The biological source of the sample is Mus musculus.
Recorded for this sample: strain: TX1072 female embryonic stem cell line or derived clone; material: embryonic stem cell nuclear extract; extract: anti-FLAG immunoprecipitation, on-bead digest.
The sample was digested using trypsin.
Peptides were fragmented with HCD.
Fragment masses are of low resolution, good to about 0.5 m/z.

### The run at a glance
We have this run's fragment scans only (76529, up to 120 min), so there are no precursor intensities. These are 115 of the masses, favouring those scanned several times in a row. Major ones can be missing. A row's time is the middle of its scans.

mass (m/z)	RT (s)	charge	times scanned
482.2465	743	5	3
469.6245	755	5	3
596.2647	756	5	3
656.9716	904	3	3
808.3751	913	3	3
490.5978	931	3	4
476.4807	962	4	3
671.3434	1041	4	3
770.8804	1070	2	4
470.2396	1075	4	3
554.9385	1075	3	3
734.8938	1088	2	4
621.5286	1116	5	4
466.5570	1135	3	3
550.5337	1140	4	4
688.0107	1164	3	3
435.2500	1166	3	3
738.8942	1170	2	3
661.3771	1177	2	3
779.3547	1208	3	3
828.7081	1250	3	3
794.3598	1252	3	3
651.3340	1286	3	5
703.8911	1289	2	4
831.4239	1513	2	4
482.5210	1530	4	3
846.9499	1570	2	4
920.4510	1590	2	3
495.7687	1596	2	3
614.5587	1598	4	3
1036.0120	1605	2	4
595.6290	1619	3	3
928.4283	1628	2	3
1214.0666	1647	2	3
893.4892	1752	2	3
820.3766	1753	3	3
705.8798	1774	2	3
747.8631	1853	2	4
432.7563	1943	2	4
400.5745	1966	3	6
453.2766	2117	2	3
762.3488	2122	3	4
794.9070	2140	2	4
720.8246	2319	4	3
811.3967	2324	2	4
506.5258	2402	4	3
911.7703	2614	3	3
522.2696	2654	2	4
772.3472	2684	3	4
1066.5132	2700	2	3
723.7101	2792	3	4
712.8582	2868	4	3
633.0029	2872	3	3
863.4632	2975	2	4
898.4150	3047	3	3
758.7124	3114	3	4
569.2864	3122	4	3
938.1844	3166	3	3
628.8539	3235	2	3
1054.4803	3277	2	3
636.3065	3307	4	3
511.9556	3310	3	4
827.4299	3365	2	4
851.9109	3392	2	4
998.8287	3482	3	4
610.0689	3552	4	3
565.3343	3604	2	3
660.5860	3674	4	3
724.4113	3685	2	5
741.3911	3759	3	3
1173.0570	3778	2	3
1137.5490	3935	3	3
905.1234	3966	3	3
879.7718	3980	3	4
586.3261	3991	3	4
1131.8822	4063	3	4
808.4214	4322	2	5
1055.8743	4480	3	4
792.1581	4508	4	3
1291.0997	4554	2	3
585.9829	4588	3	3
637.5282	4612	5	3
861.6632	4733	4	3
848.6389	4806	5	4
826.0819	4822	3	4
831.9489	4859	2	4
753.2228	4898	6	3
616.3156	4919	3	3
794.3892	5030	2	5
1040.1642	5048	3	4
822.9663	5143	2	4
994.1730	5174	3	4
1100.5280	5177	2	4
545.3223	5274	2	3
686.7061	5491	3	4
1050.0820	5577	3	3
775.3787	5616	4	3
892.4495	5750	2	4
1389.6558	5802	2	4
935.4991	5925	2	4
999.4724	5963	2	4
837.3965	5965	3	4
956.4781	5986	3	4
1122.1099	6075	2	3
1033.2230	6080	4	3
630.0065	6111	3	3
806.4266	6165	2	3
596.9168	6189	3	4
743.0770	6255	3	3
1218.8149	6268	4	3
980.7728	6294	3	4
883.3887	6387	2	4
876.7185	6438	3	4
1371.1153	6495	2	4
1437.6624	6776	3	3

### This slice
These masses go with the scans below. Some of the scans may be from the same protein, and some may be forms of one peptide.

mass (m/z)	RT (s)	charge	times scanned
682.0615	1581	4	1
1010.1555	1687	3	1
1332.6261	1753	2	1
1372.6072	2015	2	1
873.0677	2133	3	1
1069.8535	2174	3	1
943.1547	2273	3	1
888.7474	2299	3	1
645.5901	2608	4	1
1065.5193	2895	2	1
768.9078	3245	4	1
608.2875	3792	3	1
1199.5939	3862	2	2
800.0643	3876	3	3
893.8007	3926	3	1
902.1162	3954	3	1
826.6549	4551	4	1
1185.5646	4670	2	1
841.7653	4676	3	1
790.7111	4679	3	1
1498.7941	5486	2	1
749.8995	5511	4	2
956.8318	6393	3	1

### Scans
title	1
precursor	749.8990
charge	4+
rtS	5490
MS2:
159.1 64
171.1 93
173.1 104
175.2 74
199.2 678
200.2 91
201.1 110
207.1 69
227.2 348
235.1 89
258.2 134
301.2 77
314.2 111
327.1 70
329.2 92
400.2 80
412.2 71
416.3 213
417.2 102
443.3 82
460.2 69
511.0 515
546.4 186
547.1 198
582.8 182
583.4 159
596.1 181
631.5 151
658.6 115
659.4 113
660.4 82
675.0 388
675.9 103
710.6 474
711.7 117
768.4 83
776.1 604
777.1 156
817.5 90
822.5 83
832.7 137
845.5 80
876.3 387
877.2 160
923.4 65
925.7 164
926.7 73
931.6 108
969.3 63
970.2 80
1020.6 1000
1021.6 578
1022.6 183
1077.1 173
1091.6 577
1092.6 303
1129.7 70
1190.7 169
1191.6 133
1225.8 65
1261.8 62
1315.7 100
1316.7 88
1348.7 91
Fragment matches: 416.3: y(3) +LRK; 822.5: y(7); 923.4: y(8) +T; 1020.6: y(9) +P; 511.0: y(9)^2; 1091.6: y(10) +A; 546.4: y(10)^2; 1190.7: y(11) +V; 596.1: y(11)^2; 1261.8: y(12) +A; 631.5: y(12)^2; 1348.7: y(13) +S; 675.0: y(13)^2; 710.6: y(14)^2 +A; 776.1: y(15)^2 +M; 832.7: y(16)^2 +I; 876.3: y(17)^2 +S; 925.7: y(18)^2 +V; 969.3: y(19)^2 +S; 227.2: b(2) +LI; 314.2: b(3) +S; 845.5: b(8); 443.3: b(4)-H2O; 1129.7: b(11)-H2O; 1315.7: b(13)-H2O; 199.2: a(2); 931.6: a(9); 817.5: y(24)^3 or a(8); 1021.6: y(9) 13C; 1092.6: y(10) 13C; 1191.6: y(11) 13C
Top candidate: LISFSPTVNTSVSIMASAVAPTYAGDLRK (confident)
Source protein: Supervillin (Svil, Q8K4L3)

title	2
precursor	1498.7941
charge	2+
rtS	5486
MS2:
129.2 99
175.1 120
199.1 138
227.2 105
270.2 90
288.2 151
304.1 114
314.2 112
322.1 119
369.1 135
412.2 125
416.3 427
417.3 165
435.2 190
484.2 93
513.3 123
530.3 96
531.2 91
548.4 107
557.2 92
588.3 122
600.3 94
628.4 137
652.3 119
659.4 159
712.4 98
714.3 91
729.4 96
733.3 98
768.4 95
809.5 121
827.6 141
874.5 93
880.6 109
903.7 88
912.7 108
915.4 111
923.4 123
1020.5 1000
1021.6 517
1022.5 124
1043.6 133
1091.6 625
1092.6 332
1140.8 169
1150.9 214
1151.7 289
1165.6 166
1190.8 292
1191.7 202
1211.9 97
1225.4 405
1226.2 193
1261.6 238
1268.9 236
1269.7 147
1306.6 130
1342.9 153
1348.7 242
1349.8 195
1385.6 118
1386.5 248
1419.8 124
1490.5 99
The same neutral mass as scan 1, in a different charge state and at about the same time. Shared peaks include that scan's b(3), y(3), y(8), y(9), y(10), y(11), y(12) and y(13).
Fragment matches: 416.3: y(3) +LRK; 588.3: y(5) +GD; 659.4: y(6) +A; 923.4: y(8) +TY; 1020.5: y(9) +P; 1091.6: y(10) +A; 1190.8: y(11) +V; 1261.6: y(12) +A; 1348.7: y(13) +S; 1419.8: y(14) +A; 1225.4: y(24)^2; 1268.9: y(25)^2 +S; 227.2: b(2) +LI; 314.2: b(3) +S; 548.4: b(5) +FS; 129.2: y(1)-H2O; 513.3: y(4)-H2O; 530.3: b(5)-H2O; 1043.6: b(10)-NH3; 199.1: a(2); 417.3: y(3) 13C; 1021.6: y(9) 13C; 1092.6: y(10) 13C; 1191.7: y(11) 13C; 1349.8: y(13) 13C
Top candidate: LISFSPTVNTSVSIMASAVAPTYAGDLRK (confident)
Source protein: Supervillin (Svil, Q8K4L3)

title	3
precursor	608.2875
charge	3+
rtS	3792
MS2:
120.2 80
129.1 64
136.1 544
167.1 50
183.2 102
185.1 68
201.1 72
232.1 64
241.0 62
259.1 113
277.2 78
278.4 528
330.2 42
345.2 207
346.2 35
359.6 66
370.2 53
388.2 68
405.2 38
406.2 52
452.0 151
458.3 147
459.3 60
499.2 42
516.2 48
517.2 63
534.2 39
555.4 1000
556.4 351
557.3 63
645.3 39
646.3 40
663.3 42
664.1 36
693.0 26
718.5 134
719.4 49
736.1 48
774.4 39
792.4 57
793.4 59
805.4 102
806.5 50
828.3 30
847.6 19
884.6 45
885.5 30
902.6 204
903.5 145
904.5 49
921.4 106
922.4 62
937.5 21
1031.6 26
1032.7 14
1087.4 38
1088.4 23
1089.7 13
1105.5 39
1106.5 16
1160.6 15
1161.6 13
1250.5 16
Fragment matches: 232.1: y(2) +GR; 345.2: y(3) +L; 458.3: y(4) +I; 555.4: y(5) +P; 278.4: y(5)^2; 718.5: y(6) +Y; 805.4: y(7) +S; 902.6: y(8) +P; 452.0: y(8)^2; 1031.6: y(9) +E; 1160.6: y(10) +E; 129.1: b(2) +GA; 405.2: b(4) +FE; 534.2: b(5) +E; 663.3: b(6) +E; 792.4: b(7) +E; 921.4: b(8) +E; 1105.5: b(10) +PS; 884.6: y(8)-H2O; 1087.4: b(10)-H2O; 1250.5: b(11)-H2O; 120.2: imm(F); 136.1: imm(Y); 459.3: y(4) 13C; 556.4: y(5) 13C; 719.4: y(6) 13C; 806.5: y(7) 13C; 903.5: y(8) 13C; 922.4: b(8) 13C; 1032.7: y(9) 13C; 1088.4: b(10)-H2O 13C; 1106.5: b(10) 13C; 1161.6: y(10) 13C
Top candidate: GAFEEEEEPSYPILGR (confident)
Source protein: Supervillin (Svil, Q8K4L3)

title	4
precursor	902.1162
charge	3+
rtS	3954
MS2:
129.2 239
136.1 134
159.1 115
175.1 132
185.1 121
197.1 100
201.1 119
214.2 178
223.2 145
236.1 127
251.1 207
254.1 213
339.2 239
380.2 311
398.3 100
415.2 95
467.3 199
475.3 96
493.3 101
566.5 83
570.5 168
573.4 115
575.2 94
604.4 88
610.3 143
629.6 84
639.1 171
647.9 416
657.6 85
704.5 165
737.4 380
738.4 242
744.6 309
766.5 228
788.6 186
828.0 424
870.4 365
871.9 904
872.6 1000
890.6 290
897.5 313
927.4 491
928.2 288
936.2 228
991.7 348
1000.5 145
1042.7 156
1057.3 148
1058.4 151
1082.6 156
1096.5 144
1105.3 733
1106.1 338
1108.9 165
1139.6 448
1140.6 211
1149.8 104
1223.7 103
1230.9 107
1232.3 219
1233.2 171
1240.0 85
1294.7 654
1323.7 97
Fragment matches: 175.1: y(1) +R; 573.4: y(5); 870.4: y(8) +SPL; 493.3: y(9)^2 +D; 1042.7: y(10) +G; 1139.6: y(11) +P; 570.5: y(11)^2; 639.1: y(12)^2 +H; 744.6: y(14)^2 +PN; 871.9: y(17)^2 +PAS; 936.2: y(18)^2 +Q; 1000.5: y(19)^2 +Q; 1105.3: y(21)^2 +PL; 737.4: y(21)^3; 575.2: b(6)-H2O; 197.1: a(2); 766.5: y(7)-NH3 or y(22)^3; 1140.6: y(11) 13C
Top candidate: (pyro)-QIPSSPLQQPASPNHPGDSPLPTEAR (fairly confident)
Source protein: Supervillin (Svil, Q8K4L3)

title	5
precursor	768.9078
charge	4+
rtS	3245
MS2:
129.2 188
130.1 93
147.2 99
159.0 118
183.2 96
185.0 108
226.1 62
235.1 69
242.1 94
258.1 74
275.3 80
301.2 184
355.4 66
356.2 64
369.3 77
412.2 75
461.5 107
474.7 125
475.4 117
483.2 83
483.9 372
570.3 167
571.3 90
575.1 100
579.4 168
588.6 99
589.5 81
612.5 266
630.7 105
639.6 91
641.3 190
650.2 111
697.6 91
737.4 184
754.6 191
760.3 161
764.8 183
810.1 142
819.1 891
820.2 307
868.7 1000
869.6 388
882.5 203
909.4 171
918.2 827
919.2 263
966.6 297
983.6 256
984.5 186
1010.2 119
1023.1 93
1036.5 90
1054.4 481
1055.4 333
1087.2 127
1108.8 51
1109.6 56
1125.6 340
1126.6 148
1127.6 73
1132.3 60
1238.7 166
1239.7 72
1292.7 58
Fragment matches: 147.2: y(1) +K; 275.3: y(2) +Q; 412.2: y(3) +H; 483.2: y(4) +A; 570.3: y(5) +S; 641.3: y(6) +A; 882.5: y(8) +LQ; 983.6: y(9) +T; 1125.6: y(11) +AA; 1238.7: y(12) +I; 1054.4: y(20)^2; 242.1: b(2) +LQ; 737.4: b(6); 369.3: b(6)^2; 966.6: b(8) +TQ; 483.9: b(8)^2; 639.6: b(11)^2 +PIT; 754.6: b(13)^2 +TE; 819.1: b(14)^2 +E; 868.7: b(15)^2 +V; 579.4: b(15)^3; 918.2: b(16)^2 +V; 612.5: b(16)^3; 650.2: b(17)^3 +I; 1010.2: b(18)^2 +A; 129.2: y(1)-H2O; 258.1: y(2)-NH3; 810.1: b(14)-H2O^2; 1087.2: b(20)-H2O^2; 1036.5: y(10)-H2O or b(19)-H2O^2; 764.8: parent-H2O^4; 984.5: y(9) 13C; 1126.6: y(11) 13C; 1239.7: y(12) 13C
Top candidate: LQDRSHTQPITTEEVVIAATLQASAHQK (confident)
Source protein: a variant or close relative of Supervillin (Svil, Q8K4L3)

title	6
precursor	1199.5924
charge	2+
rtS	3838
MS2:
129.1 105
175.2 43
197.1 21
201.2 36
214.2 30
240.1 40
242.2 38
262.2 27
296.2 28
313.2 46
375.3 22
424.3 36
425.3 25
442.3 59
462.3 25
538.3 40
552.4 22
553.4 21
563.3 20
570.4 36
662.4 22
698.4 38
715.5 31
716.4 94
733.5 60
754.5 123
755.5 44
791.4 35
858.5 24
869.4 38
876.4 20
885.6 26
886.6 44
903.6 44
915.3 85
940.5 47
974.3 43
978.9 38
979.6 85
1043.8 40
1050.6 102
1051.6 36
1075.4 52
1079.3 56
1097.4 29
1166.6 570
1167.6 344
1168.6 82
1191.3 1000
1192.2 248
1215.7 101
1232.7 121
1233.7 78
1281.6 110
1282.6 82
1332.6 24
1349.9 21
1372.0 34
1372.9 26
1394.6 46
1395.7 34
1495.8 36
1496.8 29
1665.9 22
Fragment matches: 175.2: y(1) +R; 262.2: y(2) +S; 375.3: y(3) +L; 538.3: y(4) +Y; 754.5: y(6) +SE; 869.4: y(7) +D; 940.5: y(8) +A; 1166.6: y(10) +PE; 1281.6: y(11) +D; 1394.6: y(12) +L; 1495.8: y(13) +T; 1665.9: y(15) +GL; 915.3: y(16)^2 +Y; 1079.3: y(19)^2 +AEK; 242.2: b(2) +QL; 313.2: b(3) +A; 442.3: b(4) +E; 570.4: b(5) +K; 733.5: b(6) +Y; 903.6: b(8) +GL; 1232.7: b(11) +TLD; 296.2: b(3)-NH3; 424.3: b(4)-H2O; 552.4: b(5)-H2O; 715.5: b(6)-H2O; 716.4: b(6)-NH3; 885.6: b(8)-H2O; 886.6: b(8)-NH3; 1215.7: b(11)-NH3; 214.2: a(2); 755.5: y(6) 13C; 1167.6: y(10) 13C; 1233.7: b(11) 13C; 1282.6: y(11) 13C; 1395.7: y(12) 13C; 1496.8: y(13) 13C
Top candidate: QLAEKYGLTLDPEADSEYLSR (confident)
Source protein: Supervillin (Svil, Q8K4L3)

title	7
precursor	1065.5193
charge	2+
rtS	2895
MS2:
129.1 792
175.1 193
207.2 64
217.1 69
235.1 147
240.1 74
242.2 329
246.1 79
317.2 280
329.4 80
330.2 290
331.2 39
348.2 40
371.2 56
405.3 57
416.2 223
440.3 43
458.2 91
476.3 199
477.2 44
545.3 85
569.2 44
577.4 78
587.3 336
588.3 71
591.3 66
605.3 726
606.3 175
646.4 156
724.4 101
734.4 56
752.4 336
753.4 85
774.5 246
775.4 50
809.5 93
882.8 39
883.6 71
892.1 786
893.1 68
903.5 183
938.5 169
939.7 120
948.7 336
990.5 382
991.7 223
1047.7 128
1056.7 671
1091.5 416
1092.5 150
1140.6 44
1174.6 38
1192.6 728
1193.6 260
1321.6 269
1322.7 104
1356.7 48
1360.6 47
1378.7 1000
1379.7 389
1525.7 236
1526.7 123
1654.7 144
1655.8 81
Fragment matches: 175.1: y(1) +R; 246.1: y(2) +A; 317.2: y(3) +A; 416.2: y(4) +V; 545.3: y(5) +E; 646.4: y(6) +T; 774.5: y(7) +Q; 903.5: y(8) +E; 990.5: y(9) +S; 1091.5: y(10) +T; 1192.6: y(11) +T; 1321.6: y(12) +E; 1378.7: y(13) +G; 1525.7: y(14) +F; 1654.7: y(15) +E; 892.1: y(16)^2 +K; 948.7: y(17)^2 +L; 235.1: b(2) +FS; 348.2: b(3) +L; 476.3: b(4) +K; 605.3: b(5) +E; 752.4: b(6) +F; 809.5: b(7) +G; 938.5: b(8) +E; 1140.6: b(10) +TT; 1356.7: b(12) +SE; 1174.6: y(11)-H2O; 1360.6: y(13)-H2O; 217.1: b(2)-H2O; 330.2: b(3)-H2O; 458.2: b(4)-H2O; 587.3: b(5)-H2O; 734.4: b(6)-H2O; 207.2: a(2); 577.4: a(5); 724.4: a(6); 1056.7: parent-H2O^2; 477.2: b(4) 13C; 606.3: b(5) 13C; 753.4: b(6) 13C; 775.4: y(7) 13C; 939.7: b(8) 13C; 1092.5: y(10) 13C; 1193.6: y(11) 13C; 1322.7: y(12) 13C; 1379.7: y(13) 13C; 1526.7: y(14) 13C; 1655.8: y(15) 13C
Top candidate: FSLKEFGETTSEQTEVAAR (confident)
Source protein: Supervillin (Svil, Q8K4L3)

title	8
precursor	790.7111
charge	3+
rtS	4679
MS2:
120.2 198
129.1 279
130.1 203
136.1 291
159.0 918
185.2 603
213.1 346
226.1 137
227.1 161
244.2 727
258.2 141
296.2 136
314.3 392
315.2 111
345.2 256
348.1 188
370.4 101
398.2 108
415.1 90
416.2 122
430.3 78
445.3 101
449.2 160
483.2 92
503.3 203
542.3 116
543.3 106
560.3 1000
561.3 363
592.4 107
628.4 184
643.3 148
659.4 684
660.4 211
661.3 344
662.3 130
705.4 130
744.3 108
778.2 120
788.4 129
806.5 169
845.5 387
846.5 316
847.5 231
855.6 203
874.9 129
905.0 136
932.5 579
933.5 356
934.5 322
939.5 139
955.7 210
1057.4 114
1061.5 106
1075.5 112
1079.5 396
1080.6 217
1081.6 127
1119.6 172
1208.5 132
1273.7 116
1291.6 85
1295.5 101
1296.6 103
Fragment matches: 244.2: y(2) +PK; 345.2: y(3) +T; 416.2: y(4) +A; 503.3: y(5) +S; 659.4: y(7) +VG; 845.5: y(8) +W; 932.5: y(9) +S; 1208.5: y(11) +EF; 1295.5: y(12) +S; 855.6: y(16)^2; 213.1: b(2) +LV; 314.3: b(3) +T; 445.3: b(4) +M; 661.3: b(6) +DT; 1075.5: b(10); 1291.6: b(12) +SE; 129.1: y(1)-H2O; 226.1: y(2)-H2O; 227.1: y(2)-NH3; 398.2: y(4)-H2O; 1061.5: y(10)-H2O; 296.2: b(3)-H2O; 643.3: b(6)-H2O; 185.2: a(2); 542.3: b(5)-H2O or y(6)-H2O; 560.3: y(6) or b(5); 1079.5: y(10) or y(20)^2; 120.2: imm(F); 159.0: imm(W); 660.4: y(7) 13C; 662.3: b(6) 13C; 933.5: y(9) 13C; 1296.6: y(12) 13C
Top candidate: LVTMDTPESTSEFSWVGSATPK (confident)
Source protein: Supervillin (Svil, Q8K4L3)

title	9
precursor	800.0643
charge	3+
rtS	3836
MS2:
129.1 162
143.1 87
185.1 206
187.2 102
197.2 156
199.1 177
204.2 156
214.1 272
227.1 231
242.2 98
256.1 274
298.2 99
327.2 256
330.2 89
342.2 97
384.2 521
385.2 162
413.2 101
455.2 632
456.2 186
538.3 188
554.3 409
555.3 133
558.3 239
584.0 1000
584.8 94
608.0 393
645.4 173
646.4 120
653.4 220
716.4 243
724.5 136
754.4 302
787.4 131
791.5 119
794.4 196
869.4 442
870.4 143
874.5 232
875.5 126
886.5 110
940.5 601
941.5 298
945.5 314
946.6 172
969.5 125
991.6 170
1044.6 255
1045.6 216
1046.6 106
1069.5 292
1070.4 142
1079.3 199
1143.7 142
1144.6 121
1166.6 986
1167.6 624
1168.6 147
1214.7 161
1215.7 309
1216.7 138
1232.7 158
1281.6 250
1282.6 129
Same neutral mass as scan 6, at another charge and at about the same time. Recurring here: scan 6's b(11), y(4), y(6), y(7), y(8), y(10), y(11) and y(19)^2.
Fragment matches: 538.3: y(4); 754.4: y(6) +SE; 869.4: y(7) +D; 940.5: y(8) +A; 1069.5: y(9) +E; 1166.6: y(10) +P; 584.0: y(10)^2; 1281.6: y(11) +D; 653.4: y(17)^3; 1079.3: y(19)^2 +AE; 242.2: b(2) +QL; 1232.7: b(11); 716.4: b(6)-NH3; 886.5: b(8)-NH3; 608.0: b(11)-H2O^2; 214.1: a(2); 794.4: parent-H2O^3; 870.4: y(7) 13C; 941.5: y(8) 13C; 1070.4: y(9) 13C; 1167.6: y(10) 13C; 1282.6: y(11) 13C
Top candidate: QLAEKYGLTLDPEADSEYLSR (fairly confident)
Source protein: Supervillin (Svil, Q8K4L3)

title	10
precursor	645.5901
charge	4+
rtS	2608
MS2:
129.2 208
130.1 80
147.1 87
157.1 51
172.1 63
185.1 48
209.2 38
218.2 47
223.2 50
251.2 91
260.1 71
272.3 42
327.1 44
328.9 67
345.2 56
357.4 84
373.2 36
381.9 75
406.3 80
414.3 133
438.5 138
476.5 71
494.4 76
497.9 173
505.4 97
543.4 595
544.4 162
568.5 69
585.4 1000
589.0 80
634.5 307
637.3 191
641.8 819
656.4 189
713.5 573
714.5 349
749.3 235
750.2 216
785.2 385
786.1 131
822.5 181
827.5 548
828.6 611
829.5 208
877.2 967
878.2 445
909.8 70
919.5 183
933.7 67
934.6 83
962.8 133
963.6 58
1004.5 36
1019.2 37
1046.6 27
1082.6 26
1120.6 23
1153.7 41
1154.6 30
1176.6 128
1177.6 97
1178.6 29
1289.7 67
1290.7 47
Fragment matches: 147.1: y(1) +K; 218.2: y(2) +A; 406.3: y(4) +ST; 505.4: y(5) +V; 634.5: y(6) +E; 381.9: y(7)^2 +K; 438.5: y(8)^2 +L; 1004.5: y(9) +E; 1176.6: y(11) +GD; 589.0: y(11)^2; 1289.7: y(12) +L; 749.3: y(14)^2 +AH; 785.2: y(15)^2 +A; 828.6: y(16)^2 +S; 877.2: y(17)^2 +P; 585.4: y(17)^3; 962.8: y(19)^2 +GN; 1019.2: y(20)^2 +L; 414.3: b(4); 543.4: b(5) +E; 272.3: b(5)^2; 656.4: b(6) +L; 328.9: b(6)^2; 713.5: b(7) +G; 357.4: b(7)^2; 827.5: b(8) +N; 1082.6: b(11) +PSA; 1153.7: b(12) +A; 909.8: b(18)^2; 568.5: b(12)-H2O^2; 129.2: a(1) or y(1)-H2O; 544.4: b(5) 13C; 714.5: b(7) 13C; 1154.6: b(12) 13C; 1177.6: y(11) 13C
Top candidate: RGSLELGNPSAAHLGDELKEVSTAK (confident)
Source protein: Supervillin (Svil, Q8K4L3)

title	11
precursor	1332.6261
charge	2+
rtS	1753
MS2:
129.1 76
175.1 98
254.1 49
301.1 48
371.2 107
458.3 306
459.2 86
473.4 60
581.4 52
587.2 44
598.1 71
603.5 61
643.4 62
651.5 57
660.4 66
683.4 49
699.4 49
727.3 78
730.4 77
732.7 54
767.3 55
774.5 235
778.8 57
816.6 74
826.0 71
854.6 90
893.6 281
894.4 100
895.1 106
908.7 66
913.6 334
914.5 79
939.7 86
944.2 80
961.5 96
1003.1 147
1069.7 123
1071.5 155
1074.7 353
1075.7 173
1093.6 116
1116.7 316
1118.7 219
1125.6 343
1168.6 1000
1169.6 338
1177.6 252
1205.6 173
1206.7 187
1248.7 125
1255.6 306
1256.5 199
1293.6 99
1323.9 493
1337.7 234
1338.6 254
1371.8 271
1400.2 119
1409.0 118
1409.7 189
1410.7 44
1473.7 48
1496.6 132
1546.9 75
Fragment matches: 175.1: y(1) +R; 371.2: y(3) +PV; 458.3: y(4) +S; 660.4: y(6) +SD; 774.5: y(7) +N; 1071.5: y(10) +PAE; 1168.6: y(11) +P; 1255.6: y(12) +S; 1546.9: y(14) +YK; 1125.6: y(21)^2; 1118.7: b(11); 1409.7: b(13) +YK; 1496.6: b(14) +S; 683.4: y(13)-H2O^2; 908.7: y(17)-H2O^2; 1116.7: y(21)-H2O^2; 727.3: b(7)-NH3; 1323.9: parent-H2O^2; 459.2: y(4) 13C; 1169.6: y(11) 13C; 1256.5: y(12) 13C; 1410.7: b(13) 13C
Top candidate: LSVDNNTSATDYKSPPAENSDSPVR (confident)
Source protein: Supervillin (Svil, Q8K4L3)

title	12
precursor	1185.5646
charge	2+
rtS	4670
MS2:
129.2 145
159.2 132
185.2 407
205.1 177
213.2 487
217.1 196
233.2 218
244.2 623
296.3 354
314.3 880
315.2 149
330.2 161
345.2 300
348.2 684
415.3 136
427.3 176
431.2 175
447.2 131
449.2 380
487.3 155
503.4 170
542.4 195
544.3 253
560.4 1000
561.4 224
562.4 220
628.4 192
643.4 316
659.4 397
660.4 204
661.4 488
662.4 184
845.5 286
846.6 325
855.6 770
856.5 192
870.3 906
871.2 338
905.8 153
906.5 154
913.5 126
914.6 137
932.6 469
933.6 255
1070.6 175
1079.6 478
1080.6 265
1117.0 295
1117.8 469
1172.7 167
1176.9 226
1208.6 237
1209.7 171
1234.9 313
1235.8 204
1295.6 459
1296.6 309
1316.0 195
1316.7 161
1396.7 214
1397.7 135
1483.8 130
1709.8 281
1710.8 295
The same neutral mass as scan 8, in a different charge state and at about the same time. The peaks in common include scan 8's y(3), y(5), y(7), y(8), y(9), y(11), y(12) and y(16)^2.
Fragment matches: 244.2: y(2) +PK; 345.2: y(3) +T; 503.4: y(5) +SA; 659.4: y(7) +VG; 845.5: y(8) +W; 932.6: y(9) +S; 1079.6: y(10) +F; 1208.6: y(11) +E; 1295.6: y(12) +S; 1396.7: y(13) +T; 1483.8: y(14) +S; 1709.8: y(16) +PE; 855.6: y(16)^2; 213.2: b(2) +LV; 314.3: b(3) +T; 661.4: b(6) +MDT; 129.2: y(1)-H2O; 914.6: y(9)-H2O; 846.6: y(16)-H2O^2; 1070.6: y(20)-H2O^2; 296.3: b(3)-H2O; 427.3: b(4)-H2O; 643.4: b(6)-H2O; 185.2: a(2); 542.4: b(5)-H2O or y(6)-H2O; 560.4: y(6) or b(5); 1176.9: parent-H2O^2; 159.2: imm(W); 660.4: y(7) 13C; 662.4: b(6) 13C; 933.6: y(9) 13C; 1080.6: y(10) 13C; 1209.7: y(11) 13C; 1296.6: y(12) 13C; 1397.7: y(13) 13C; 1710.8: y(16) 13C
Top candidate: LVTMDTPESTSEFSWVGSATPK (confident)
Source protein: Supervillin (Svil, Q8K4L3)

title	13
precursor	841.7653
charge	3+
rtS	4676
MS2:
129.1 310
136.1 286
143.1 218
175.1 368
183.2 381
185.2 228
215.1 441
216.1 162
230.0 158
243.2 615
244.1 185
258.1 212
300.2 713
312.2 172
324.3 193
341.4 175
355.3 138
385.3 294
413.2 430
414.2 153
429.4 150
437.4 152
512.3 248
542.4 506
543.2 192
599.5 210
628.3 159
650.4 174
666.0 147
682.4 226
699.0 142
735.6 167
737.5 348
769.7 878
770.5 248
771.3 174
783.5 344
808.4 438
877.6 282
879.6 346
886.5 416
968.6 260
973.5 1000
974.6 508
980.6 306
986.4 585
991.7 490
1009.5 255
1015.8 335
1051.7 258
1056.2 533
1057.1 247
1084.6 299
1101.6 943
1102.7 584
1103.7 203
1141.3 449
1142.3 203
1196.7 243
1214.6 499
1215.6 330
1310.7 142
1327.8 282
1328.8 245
Fragment matches: 175.1: y(1) +R; 312.2: y(2) +H; 512.3: y(4) +VT; 682.4: y(6) +GL; 783.5: y(7) +T; 886.5: y(8) +C; 973.5: y(9) +S; 1101.6: y(10) +Q; 1214.6: y(11) +L; 1327.8: y(12) +L; 769.7: y(14)^2 +PI; 991.7: y(18)^2; 1141.3: y(21)^2 +GIE; 243.2: b(2) +LE; 300.2: b(3) +G; 986.4: b(9); 1084.6: y(10)-NH3; 1310.7: y(12)-NH3; 215.1: a(2); 385.3: a(4); 628.3: a(6); 413.2: y(3) or b(4); 542.4: b(5) or b(10)^2; 1056.2: y(19)^2 or b(20)^2; 974.6: y(9) 13C; 1102.7: y(10) 13C; 1215.6: y(11) 13C; 1328.8: y(12) 13C
Top candidate: LEGIENDSQPILLQSCTGLVTHR (confident)
Source protein: Supervillin (Svil, Q8K4L3)

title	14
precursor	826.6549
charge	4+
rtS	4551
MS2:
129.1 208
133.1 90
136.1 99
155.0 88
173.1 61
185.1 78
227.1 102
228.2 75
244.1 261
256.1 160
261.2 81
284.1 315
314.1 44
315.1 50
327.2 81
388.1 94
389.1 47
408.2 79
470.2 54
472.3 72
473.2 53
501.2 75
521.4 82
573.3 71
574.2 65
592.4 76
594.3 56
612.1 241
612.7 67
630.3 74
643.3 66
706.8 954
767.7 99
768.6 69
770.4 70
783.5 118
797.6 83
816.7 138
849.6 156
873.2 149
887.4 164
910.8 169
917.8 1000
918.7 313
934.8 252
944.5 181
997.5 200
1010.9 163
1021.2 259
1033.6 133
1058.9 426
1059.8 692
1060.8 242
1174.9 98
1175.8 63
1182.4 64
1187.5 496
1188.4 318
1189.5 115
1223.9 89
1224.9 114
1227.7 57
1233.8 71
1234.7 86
Fragment matches: 261.2: y(2) +NK; 408.2: y(3) +F; 521.4: y(4) +L; 592.4: y(5) +A; 1033.6: y(9); 1233.8: y(11) +SL; 917.8: y(17)^2; 612.1: y(17)^3; 1010.9: y(19)^2 +GE; 1058.9: y(20)^2 +P; 706.8: y(20)^3; 997.5: y(28)^3; 1021.2: y(29)^3 +A; 244.1: b(2) +DQ; 315.1: b(3) +A; 1187.5: b(11); 594.3: b(11)^2; 129.1: y(1)-H2O; 944.5: y(8)-H2O; 227.1: b(2)-NH3; 1188.4: b(11) 13C
Top candidate: DQANEGRESAEPGEPDSSTLSLAEKLALFNK (fairly confident)
Source protein: Supervillin (Svil, Q8K4L3)

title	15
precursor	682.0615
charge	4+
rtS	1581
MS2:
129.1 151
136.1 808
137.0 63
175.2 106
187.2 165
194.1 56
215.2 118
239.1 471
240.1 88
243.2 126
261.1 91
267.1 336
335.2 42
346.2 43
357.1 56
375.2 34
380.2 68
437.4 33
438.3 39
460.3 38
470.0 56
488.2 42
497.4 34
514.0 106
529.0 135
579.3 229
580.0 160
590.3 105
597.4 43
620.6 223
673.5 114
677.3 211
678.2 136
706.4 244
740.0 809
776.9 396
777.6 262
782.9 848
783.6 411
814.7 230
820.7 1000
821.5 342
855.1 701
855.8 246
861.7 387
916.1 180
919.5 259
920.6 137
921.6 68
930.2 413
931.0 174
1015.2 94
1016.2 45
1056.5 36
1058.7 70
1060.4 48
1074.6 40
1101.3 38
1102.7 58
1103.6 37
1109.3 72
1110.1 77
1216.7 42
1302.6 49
Fragment matches: 175.2: y(1) +R; 375.2: y(3) +AE; 590.3: y(5) +SK; 919.5: y(8) +SLE; 460.3: y(8)^2; 1056.5: y(9) +H; 529.0: y(9)^2; 579.3: y(10)^2 +T; 861.7: y(16)^2; 930.2: y(17)^2 +H; 620.6: y(17)^3; 1015.2: y(19)^2 +GI; 677.3: y(19)^3; 1058.7: y(20)^2 +S; 706.4: y(20)^3; 1109.3: y(21)^2 +T; 740.0: y(21)^3; 782.9: y(22)^3 +E; 820.7: y(23)^3 +I; 855.1: y(24)^3 +C; 267.1: b(2) +YC; 380.2: b(3) +I; 357.1: y(3)-H2O; 239.1: a(2); 136.1: imm(Y); 920.6: y(8) 13C
Top candidate: YCIETSGIHSSGSMDTHSLESKAER (confident)
Source protein: Supervillin (Svil, Q8K4L3)

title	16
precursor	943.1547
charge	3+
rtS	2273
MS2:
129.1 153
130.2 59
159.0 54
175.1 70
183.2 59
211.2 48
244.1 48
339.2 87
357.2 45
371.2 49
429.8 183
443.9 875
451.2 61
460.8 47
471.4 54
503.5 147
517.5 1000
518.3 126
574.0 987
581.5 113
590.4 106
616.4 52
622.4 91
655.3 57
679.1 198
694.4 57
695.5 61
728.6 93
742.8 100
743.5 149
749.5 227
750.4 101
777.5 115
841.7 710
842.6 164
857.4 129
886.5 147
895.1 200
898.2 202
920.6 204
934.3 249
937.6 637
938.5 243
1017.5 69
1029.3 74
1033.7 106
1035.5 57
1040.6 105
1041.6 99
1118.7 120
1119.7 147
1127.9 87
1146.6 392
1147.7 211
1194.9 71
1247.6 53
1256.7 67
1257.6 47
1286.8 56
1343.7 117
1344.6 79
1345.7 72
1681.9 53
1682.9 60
Fragment matches: 590.4: y(5); 1040.6: y(9); 1127.9: y(10) +S; 1256.7: y(11) +E; 1343.7: y(12) +S; 1681.9: y(15) +PIQ; 841.7: y(15)^2; 898.2: y(16)^2 +L; 581.5: b(5); 749.5: b(7) +PA; 886.5: b(8) +H; 443.9: b(8)^2; 1033.7: b(9) +F; 517.5: b(9)^2; 1146.6: b(10) +L; 574.0: b(10)^2; 622.4: b(11)^2 +P; 679.1: b(12)^2 +I; 742.8: b(13)^2 +Q; 1119.7: b(20)^2; 1247.6: b(22)^2 +RV; 777.5: b(14)-H2O^2; 1682.9: b(15)-H2O; 1118.7: a(10); 129.1: a(1) or y(1)-H2O; 750.4: b(7) 13C; 1147.7: b(10) 13C; 1257.6: y(11) 13C; 1344.6: y(12) 13C
Top candidate: RQQPAPAHFLPIQSESSTFDRVTSK (confident)
Source protein: Supervillin (Svil, Q8K4L3)

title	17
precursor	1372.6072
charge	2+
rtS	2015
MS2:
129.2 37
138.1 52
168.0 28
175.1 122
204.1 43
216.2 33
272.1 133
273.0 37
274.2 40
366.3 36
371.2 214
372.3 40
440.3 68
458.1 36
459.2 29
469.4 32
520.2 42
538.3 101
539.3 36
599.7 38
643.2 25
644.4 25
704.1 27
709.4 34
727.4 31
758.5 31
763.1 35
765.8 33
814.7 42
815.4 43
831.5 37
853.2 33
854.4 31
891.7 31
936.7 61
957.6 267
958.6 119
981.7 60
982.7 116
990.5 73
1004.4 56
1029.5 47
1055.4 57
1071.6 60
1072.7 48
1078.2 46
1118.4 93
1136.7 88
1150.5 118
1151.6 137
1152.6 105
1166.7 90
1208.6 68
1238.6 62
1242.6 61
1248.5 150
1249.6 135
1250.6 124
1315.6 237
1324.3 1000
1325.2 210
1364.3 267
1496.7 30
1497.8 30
Against scan 11, this peptide measures about 79.96 Da heavier. Recurring here: that scan's b(11), b(14), y(1) and y(3). Moved by the same mass: that scan's y(4) to 538.3, y(10) to 1151.6, y(11) to 1248.5.
Fragment matches: 175.1: y(1) +R; 274.2: y(2) +V; 371.2: y(3) +P; 538.3: y(4) +S(ph); 1151.6: y(10); 1248.5: y(11) +P; 957.6: y(17)^2; 643.2: b(6); 1118.4: b(11); 1496.7: b(14) +YKS; 440.3: y(4)-H3PO4; 520.2: y(4)-H2O; 1150.5: y(11)-H3PO4; 727.4: b(7)-NH3; 272.1: a(3); 372.3: y(3) 13C; 539.3: y(4) 13C; 1152.6: y(10) 13C; 1249.6: y(11) 13C; 1497.8: b(14) 13C
Top candidate: LSVDNNTSATDYKSPPAENSDS(ph)PVR (fairly confident)
Source protein: Supervillin (Svil, Q8K4L3)

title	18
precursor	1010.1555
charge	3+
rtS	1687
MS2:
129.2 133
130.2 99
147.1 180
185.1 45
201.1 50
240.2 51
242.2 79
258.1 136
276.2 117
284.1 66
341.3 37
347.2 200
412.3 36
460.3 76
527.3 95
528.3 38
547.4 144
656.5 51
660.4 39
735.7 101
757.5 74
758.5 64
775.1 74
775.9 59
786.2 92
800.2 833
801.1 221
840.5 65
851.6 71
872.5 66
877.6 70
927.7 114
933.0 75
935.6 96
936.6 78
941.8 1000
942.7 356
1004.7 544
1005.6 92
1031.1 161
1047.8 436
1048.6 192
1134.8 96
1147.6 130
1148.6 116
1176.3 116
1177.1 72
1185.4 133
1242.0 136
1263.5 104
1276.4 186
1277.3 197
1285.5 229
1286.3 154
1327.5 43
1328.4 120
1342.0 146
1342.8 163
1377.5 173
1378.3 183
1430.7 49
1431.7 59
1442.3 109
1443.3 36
Fragment matches: 147.1: y(1) +K; 276.2: y(2) +E; 347.2: y(3) +A; 460.3: y(4) +L; 547.4: y(5) +S; 660.4: y(6) +L; 935.6: y(9) +SST; 1147.6: y(11) +PD; 1430.7: y(14) +PGE; 185.1: b(2) +AL; 412.3: b(4) +AR; 527.3: b(5) +D; 840.5: b(8) +QAN; 656.5: b(12)^2; 735.7: b(14)^2 +SA; 800.2: b(15)^2 +E; 941.8: b(18)^2 +PGE; 1047.8: b(20)^2 +PD; 1134.8: b(22)^2 +SS; 1185.4: b(23)^2 +T; 1242.0: b(24)^2 +L; 1285.5: b(25)^2 +S; 1342.0: b(26)^2 +L; 1377.5: b(27)^2 +A; 258.1: y(2)-H2O; 1378.3: y(26)-H2O^2; 1176.3: b(23)-H2O^2; 528.3: b(5) 13C; 1148.6: y(11) 13C
Top candidate: ALARDQANEGRESAEPGEPDSSTLSLAEK (confident)
Source protein: Supervillin (Svil, Q8K4L3)

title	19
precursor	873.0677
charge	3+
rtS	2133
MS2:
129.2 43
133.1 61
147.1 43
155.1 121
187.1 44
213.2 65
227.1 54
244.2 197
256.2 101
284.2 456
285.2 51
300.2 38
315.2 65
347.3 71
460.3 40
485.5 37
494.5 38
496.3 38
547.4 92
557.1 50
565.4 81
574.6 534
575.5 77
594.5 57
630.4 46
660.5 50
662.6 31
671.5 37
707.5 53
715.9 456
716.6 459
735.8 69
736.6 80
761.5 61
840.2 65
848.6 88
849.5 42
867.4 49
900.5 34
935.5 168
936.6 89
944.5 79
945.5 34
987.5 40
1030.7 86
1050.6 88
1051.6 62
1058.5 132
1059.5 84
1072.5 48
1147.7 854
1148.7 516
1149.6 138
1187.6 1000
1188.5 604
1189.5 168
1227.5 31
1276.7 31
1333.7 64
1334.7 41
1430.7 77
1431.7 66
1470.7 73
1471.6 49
Relative to scan 18, the neutral mass is about 411.26 Da lighter. Shared peaks include scan 18's y(1), y(3), y(4), y(5), y(6), y(9), y(11) and y(14). Shifted by that mass, divided by the ion's charge: that scan's b(15)^2 to 594.5 (b(11)^2 here), b(18)^2 to 735.8 (b(14)^2 here).
Fragment matches: 147.1: y(1) +K; 347.3: y(3) +AE; 460.3: y(4) +L; 547.4: y(5) +S; 660.5: y(6) +L; 761.5: y(7) +T; 848.6: y(8) +S; 935.5: y(9) +S; 1050.6: y(10) +D; 1147.7: y(11) +P; 574.6: y(11)^2; 1276.7: y(12) +E; 1333.7: y(13) +G; 1430.7: y(14) +P; 715.9: y(14)^2; 1030.7: y(20)^2; 244.2: b(2) +DQ; 315.2: b(3) +A; 900.5: b(8); 987.5: b(9) +S; 494.5: b(9)^2; 1058.5: b(10) +A; 594.5: b(11)^2 +E; 671.5: b(13)^2 +PG; 1470.7: b(14) +E; 735.8: b(14)^2; 129.2: y(1)-H2O; 227.1: b(2)-NH3; 1187.6: b(11) or y(23)^2; 849.5: y(8) 13C; 936.6: y(9) 13C; 1051.6: y(10) 13C; 1059.5: b(10) 13C; 1148.7: y(11) 13C; 1334.7: y(13) 13C; 1431.7: y(14) 13C; 1471.6: b(14) 13C
Top candidate: DQANEGRESAEPGEPDSSTLSLAEK (confident)
Source protein: Supervillin (Svil, Q8K4L3)

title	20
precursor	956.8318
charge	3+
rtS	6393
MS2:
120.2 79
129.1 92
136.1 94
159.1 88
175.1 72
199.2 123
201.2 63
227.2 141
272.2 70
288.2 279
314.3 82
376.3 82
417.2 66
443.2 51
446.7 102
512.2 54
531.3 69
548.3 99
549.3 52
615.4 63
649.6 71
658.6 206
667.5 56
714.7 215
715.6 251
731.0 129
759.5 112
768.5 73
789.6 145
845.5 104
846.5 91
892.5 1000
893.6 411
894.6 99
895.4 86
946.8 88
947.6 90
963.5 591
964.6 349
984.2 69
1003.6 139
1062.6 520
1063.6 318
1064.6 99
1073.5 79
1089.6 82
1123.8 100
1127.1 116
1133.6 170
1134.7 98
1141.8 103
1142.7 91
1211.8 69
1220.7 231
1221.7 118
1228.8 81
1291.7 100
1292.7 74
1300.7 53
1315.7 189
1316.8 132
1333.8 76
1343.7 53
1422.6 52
Against scan 1, this peptide measures about 128.09 Da lighter. Recurring here: scan 1's b(2), b(3) and b(8). Shifted by that mass, divided by the ion's charge: that scan's y(3) to 288.2 (y(2) here), y(9) to 892.5 (y(8) here), y(9)^2 to 446.7 (y(8)^2 here), y(10) to 963.5 (y(9) here), y(11) to 1062.6 (y(10) here).
Fragment matches: 175.1: y(1) +R; 288.2: y(2) +L; 531.3: y(5) +AGD; 892.5: y(8) +PTY; 446.7: y(8)^2; 963.5: y(9) +A; 1062.6: y(10) +V; 1133.6: y(11) +A; 1220.7: y(12) +S; 1291.7: y(13) +A; 1422.6: y(14) +M; 768.5: y(15)^2 +I; 227.2: b(2) +LI; 314.3: b(3) +S; 548.3: b(5) +FS; 845.5: b(8) +PTV; 1333.8: b(13); 667.5: b(13)^2; 789.6: b(15)^2 +IM; 759.5: y(15)-H2O^2; 1003.6: y(20)-H2O^2; 1315.7: b(13)-H2O; 199.2: a(2); 120.2: imm(F); 136.1: imm(Y); 893.6: y(8) 13C; 964.6: y(9) 13C; 1063.6: y(10) 13C; 1134.7: y(11) 13C; 1221.7: y(12) 13C; 1292.7: y(13) 13C; 1316.8: b(13)-H2O 13C
Top candidate: LISFSPTVNTSVSIMASAVAPTYAGDLR (confident)
Source protein: Supervillin (Svil, Q8K4L3)

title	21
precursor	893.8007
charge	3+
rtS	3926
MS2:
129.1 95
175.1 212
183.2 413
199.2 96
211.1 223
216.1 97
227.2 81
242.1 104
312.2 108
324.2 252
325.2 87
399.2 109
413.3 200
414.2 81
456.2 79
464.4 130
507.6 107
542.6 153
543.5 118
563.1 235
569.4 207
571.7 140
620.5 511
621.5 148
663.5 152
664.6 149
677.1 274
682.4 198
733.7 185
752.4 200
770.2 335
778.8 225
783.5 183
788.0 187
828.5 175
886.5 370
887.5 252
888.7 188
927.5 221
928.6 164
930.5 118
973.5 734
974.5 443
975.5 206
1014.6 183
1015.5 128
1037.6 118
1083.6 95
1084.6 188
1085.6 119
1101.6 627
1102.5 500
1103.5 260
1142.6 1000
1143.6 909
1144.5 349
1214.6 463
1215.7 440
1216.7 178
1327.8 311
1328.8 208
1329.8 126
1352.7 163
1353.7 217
Relative to scan 13, this peptide measures about 156.11 Da heavier. The peaks in common include scan 13's y(2), y(6), y(7), y(8), y(9), y(10), y(11) and y(12). Moved by the same mass: that scan's b(2) to 399.2 (b(3) here), b(3) to 456.2 (b(4) here), b(9) to 1142.6 (b(10) here).
Fragment matches: 175.1: y(1) +R; 312.2: y(2) +H; 413.3: y(3) +T; 682.4: y(6) +GLV; 783.5: y(7) +T; 886.5: y(8) +C; 973.5: y(9) +S; 1101.6: y(10) +Q; 1214.6: y(11) +L; 1327.8: y(12) +L; 399.2: b(3) +RLE; 456.2: b(4) +G; 569.4: b(5) +I; 927.5: b(8) +END; 464.4: b(8)^2; 1014.6: b(9) +S; 1142.6: b(10) +Q; 620.5: b(11)^2 +P; 1352.7: b(12) +I; 677.1: b(12)^2; 733.7: b(13)^2 +L; 1083.6: y(10)-H2O; 129.1: a(1); 1084.6: b(20)^2 or y(10)-NH3; 887.5: y(8) 13C; 928.6: b(8) 13C; 974.5: y(9) 13C; 1015.5: b(9) 13C; 1102.5: y(10) 13C; 1143.6: b(10) 13C; 1215.7: y(11) 13C; 1328.8: y(12) 13C
Top candidate: RLEGIENDSQPILLQSCTGLVTHR (confident)
Source protein: Supervillin (Svil, Q8K4L3)

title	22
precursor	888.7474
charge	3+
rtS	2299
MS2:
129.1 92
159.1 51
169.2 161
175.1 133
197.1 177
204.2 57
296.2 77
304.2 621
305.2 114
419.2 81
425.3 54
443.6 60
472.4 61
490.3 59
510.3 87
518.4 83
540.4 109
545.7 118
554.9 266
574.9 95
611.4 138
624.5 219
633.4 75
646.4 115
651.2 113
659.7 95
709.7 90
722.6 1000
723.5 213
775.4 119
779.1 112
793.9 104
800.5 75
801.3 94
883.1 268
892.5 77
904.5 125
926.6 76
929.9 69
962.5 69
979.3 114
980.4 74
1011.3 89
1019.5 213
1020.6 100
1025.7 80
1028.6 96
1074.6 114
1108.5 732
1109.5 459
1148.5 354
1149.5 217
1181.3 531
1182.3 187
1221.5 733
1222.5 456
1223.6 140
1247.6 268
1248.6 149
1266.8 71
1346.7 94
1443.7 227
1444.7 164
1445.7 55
Fragment matches: 175.1: y(1) +R; 304.2: y(2) +E; 419.2: y(3) +D; 518.4: y(4) +V; 646.4: y(5) +K; 775.4: y(6) +E; 904.5: y(7) +E; 1019.5: y(8) +D; 510.3: y(8)^2; 1148.5: y(9) +E; 574.9: y(9)^2; 1247.6: y(10) +V; 624.5: y(10)^2; 1346.7: y(11) +V; 1443.7: y(12) +P; 722.6: y(12)^2; 779.1: y(13)^2 +I; 892.5: b(8); 979.3: b(9) +S; 490.3: b(9)^2; 1108.5: b(10) +E; 554.9: b(10)^2; 1221.5: b(11) +I; 611.4: b(11)^2; 659.7: b(12)^2 +P; 709.7: b(13)^2 +V; 1181.3: b(21)^2; 633.4: b(5)-H2O; 883.1: parent-H2O^3; 980.4: b(9) 13C; 1020.6: y(8) 13C; 1109.5: b(10) 13C; 1149.5: y(9) 13C; 1222.5: b(11) 13C; 1248.6: y(10) 13C; 1444.7: y(12) 13C
Top candidate: ESDRYPSGSEIPVVEDEEKVDER (confident)
Source protein: Supervillin (Svil, Q8K4L3)

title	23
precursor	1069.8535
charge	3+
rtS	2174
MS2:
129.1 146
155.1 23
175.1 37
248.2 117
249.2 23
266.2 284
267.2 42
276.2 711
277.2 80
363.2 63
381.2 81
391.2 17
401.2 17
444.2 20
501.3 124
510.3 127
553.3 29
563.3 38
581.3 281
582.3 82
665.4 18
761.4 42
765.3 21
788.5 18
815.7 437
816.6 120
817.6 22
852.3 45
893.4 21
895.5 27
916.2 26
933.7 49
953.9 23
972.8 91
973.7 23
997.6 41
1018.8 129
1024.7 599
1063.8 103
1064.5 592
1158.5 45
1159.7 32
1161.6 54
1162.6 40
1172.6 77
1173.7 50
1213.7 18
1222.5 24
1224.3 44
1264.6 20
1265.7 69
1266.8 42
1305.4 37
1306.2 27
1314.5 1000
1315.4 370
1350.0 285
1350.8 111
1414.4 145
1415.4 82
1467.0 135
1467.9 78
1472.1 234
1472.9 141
Fragment matches: 175.1: y(1) +R; 276.2: y(2) +T; 391.2: y(3) +D; 761.4: y(7); 1172.6: y(12); 916.2: y(18)^2; 972.8: y(19)^2 +L; 1265.7: y(24)^2; 1314.5: y(25)^2 +P; 1350.0: y(26)^2 +A; 1414.4: y(27)^2 +E; 1472.1: y(28)^2 +D; 1024.7: y(29)^3 +K; 266.2: b(2) +HK; 381.2: b(3) +D; 510.3: b(4) +E; 581.3: b(5) +A; 765.3: b(7) +PS; 893.4: b(8) +Q; 1264.6: b(11) +ELE; 953.9: b(17)^2; 1018.8: b(18)^2 +E; 1224.3: b(23)^2; 1467.0: b(28)^2; 248.2: b(2)-H2O; 363.2: b(3)-H2O; 563.3: b(5)-H2O; 582.3: b(5) 13C; 1173.7: y(12) 13C
Top candidate: HKDEAPSQELELQSSRAEGPGAEASVLDTR (confident)
Source protein: Supervillin (Svil, Q8K4L3)

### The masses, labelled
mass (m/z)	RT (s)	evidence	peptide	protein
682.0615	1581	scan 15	YCIETSGIHSSGSMDTHSLESKAER	Svil
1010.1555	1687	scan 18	ALARDQANEGRESAEPGEPDSSTLSLAEK	Svil
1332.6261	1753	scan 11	LSVDNNTSATDYKSPPAENSDSPVR	Svil
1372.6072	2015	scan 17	LSVDNNTSATDYKSPPAENSDS(ph)PVR	Svil
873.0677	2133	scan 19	DQANEGRESAEPGEPDSSTLSLAEK	Svil
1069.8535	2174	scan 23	HKDEAPSQELELQSSRAEGPGAEASVLDTR	Svil
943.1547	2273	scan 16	RQQPAPAHFLPIQSESSTFDRVTSK	Svil
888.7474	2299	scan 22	ESDRYPSGSEIPVVEDEEKVDER	Svil
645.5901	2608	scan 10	RGSLELGNPSAAHLGDELKEVSTAK	Svil
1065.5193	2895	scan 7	FSLKEFGETTSEQTEVAAR	Svil
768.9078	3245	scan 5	LQDRSHTQPITTEEVVIAATLQASAHQK	a variant or close relative of Svil
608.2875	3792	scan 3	GAFEEEEEPSYPILGR	Svil
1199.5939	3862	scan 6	QLAEKYGLTLDPEADSEYLSR	Svil
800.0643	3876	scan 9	QLAEKYGLTLDPEADSEYLSR	Svil
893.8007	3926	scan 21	RLEGIENDSQPILLQSCTGLVTHR	Svil
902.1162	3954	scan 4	(pyro)-QIPSSPLQQPASPNHPGDSPLPTEAR	Svil
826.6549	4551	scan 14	DQANEGRESAEPGEPDSSTLSLAEKLALFNK	Svil
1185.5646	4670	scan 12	LVTMDTPESTSEFSWVGSATPK	Svil
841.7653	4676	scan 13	LEGIENDSQPILLQSCTGLVTHR	Svil
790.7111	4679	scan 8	LVTMDTPESTSEFSWVGSATPK	Svil
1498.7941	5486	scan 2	LISFSPTVNTSVSIMASAVAPTYAGDLRK	Svil
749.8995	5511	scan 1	LISFSPTVNTSVSIMASAVAPTYAGDLRK	Svil
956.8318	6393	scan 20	LISFSPTVNTSVSIMASAVAPTYAGDLR	Svil

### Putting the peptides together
- Scans 1, 2, 3, 4, 5, 6, 7, 8, 9, 10, 11, 12, 13, 14, 15, 16, 17, 18, 19, 20, 21, 22 and 23: 19 peptides of Supervillin (Svil, Q8K4L3) or of its close relatives.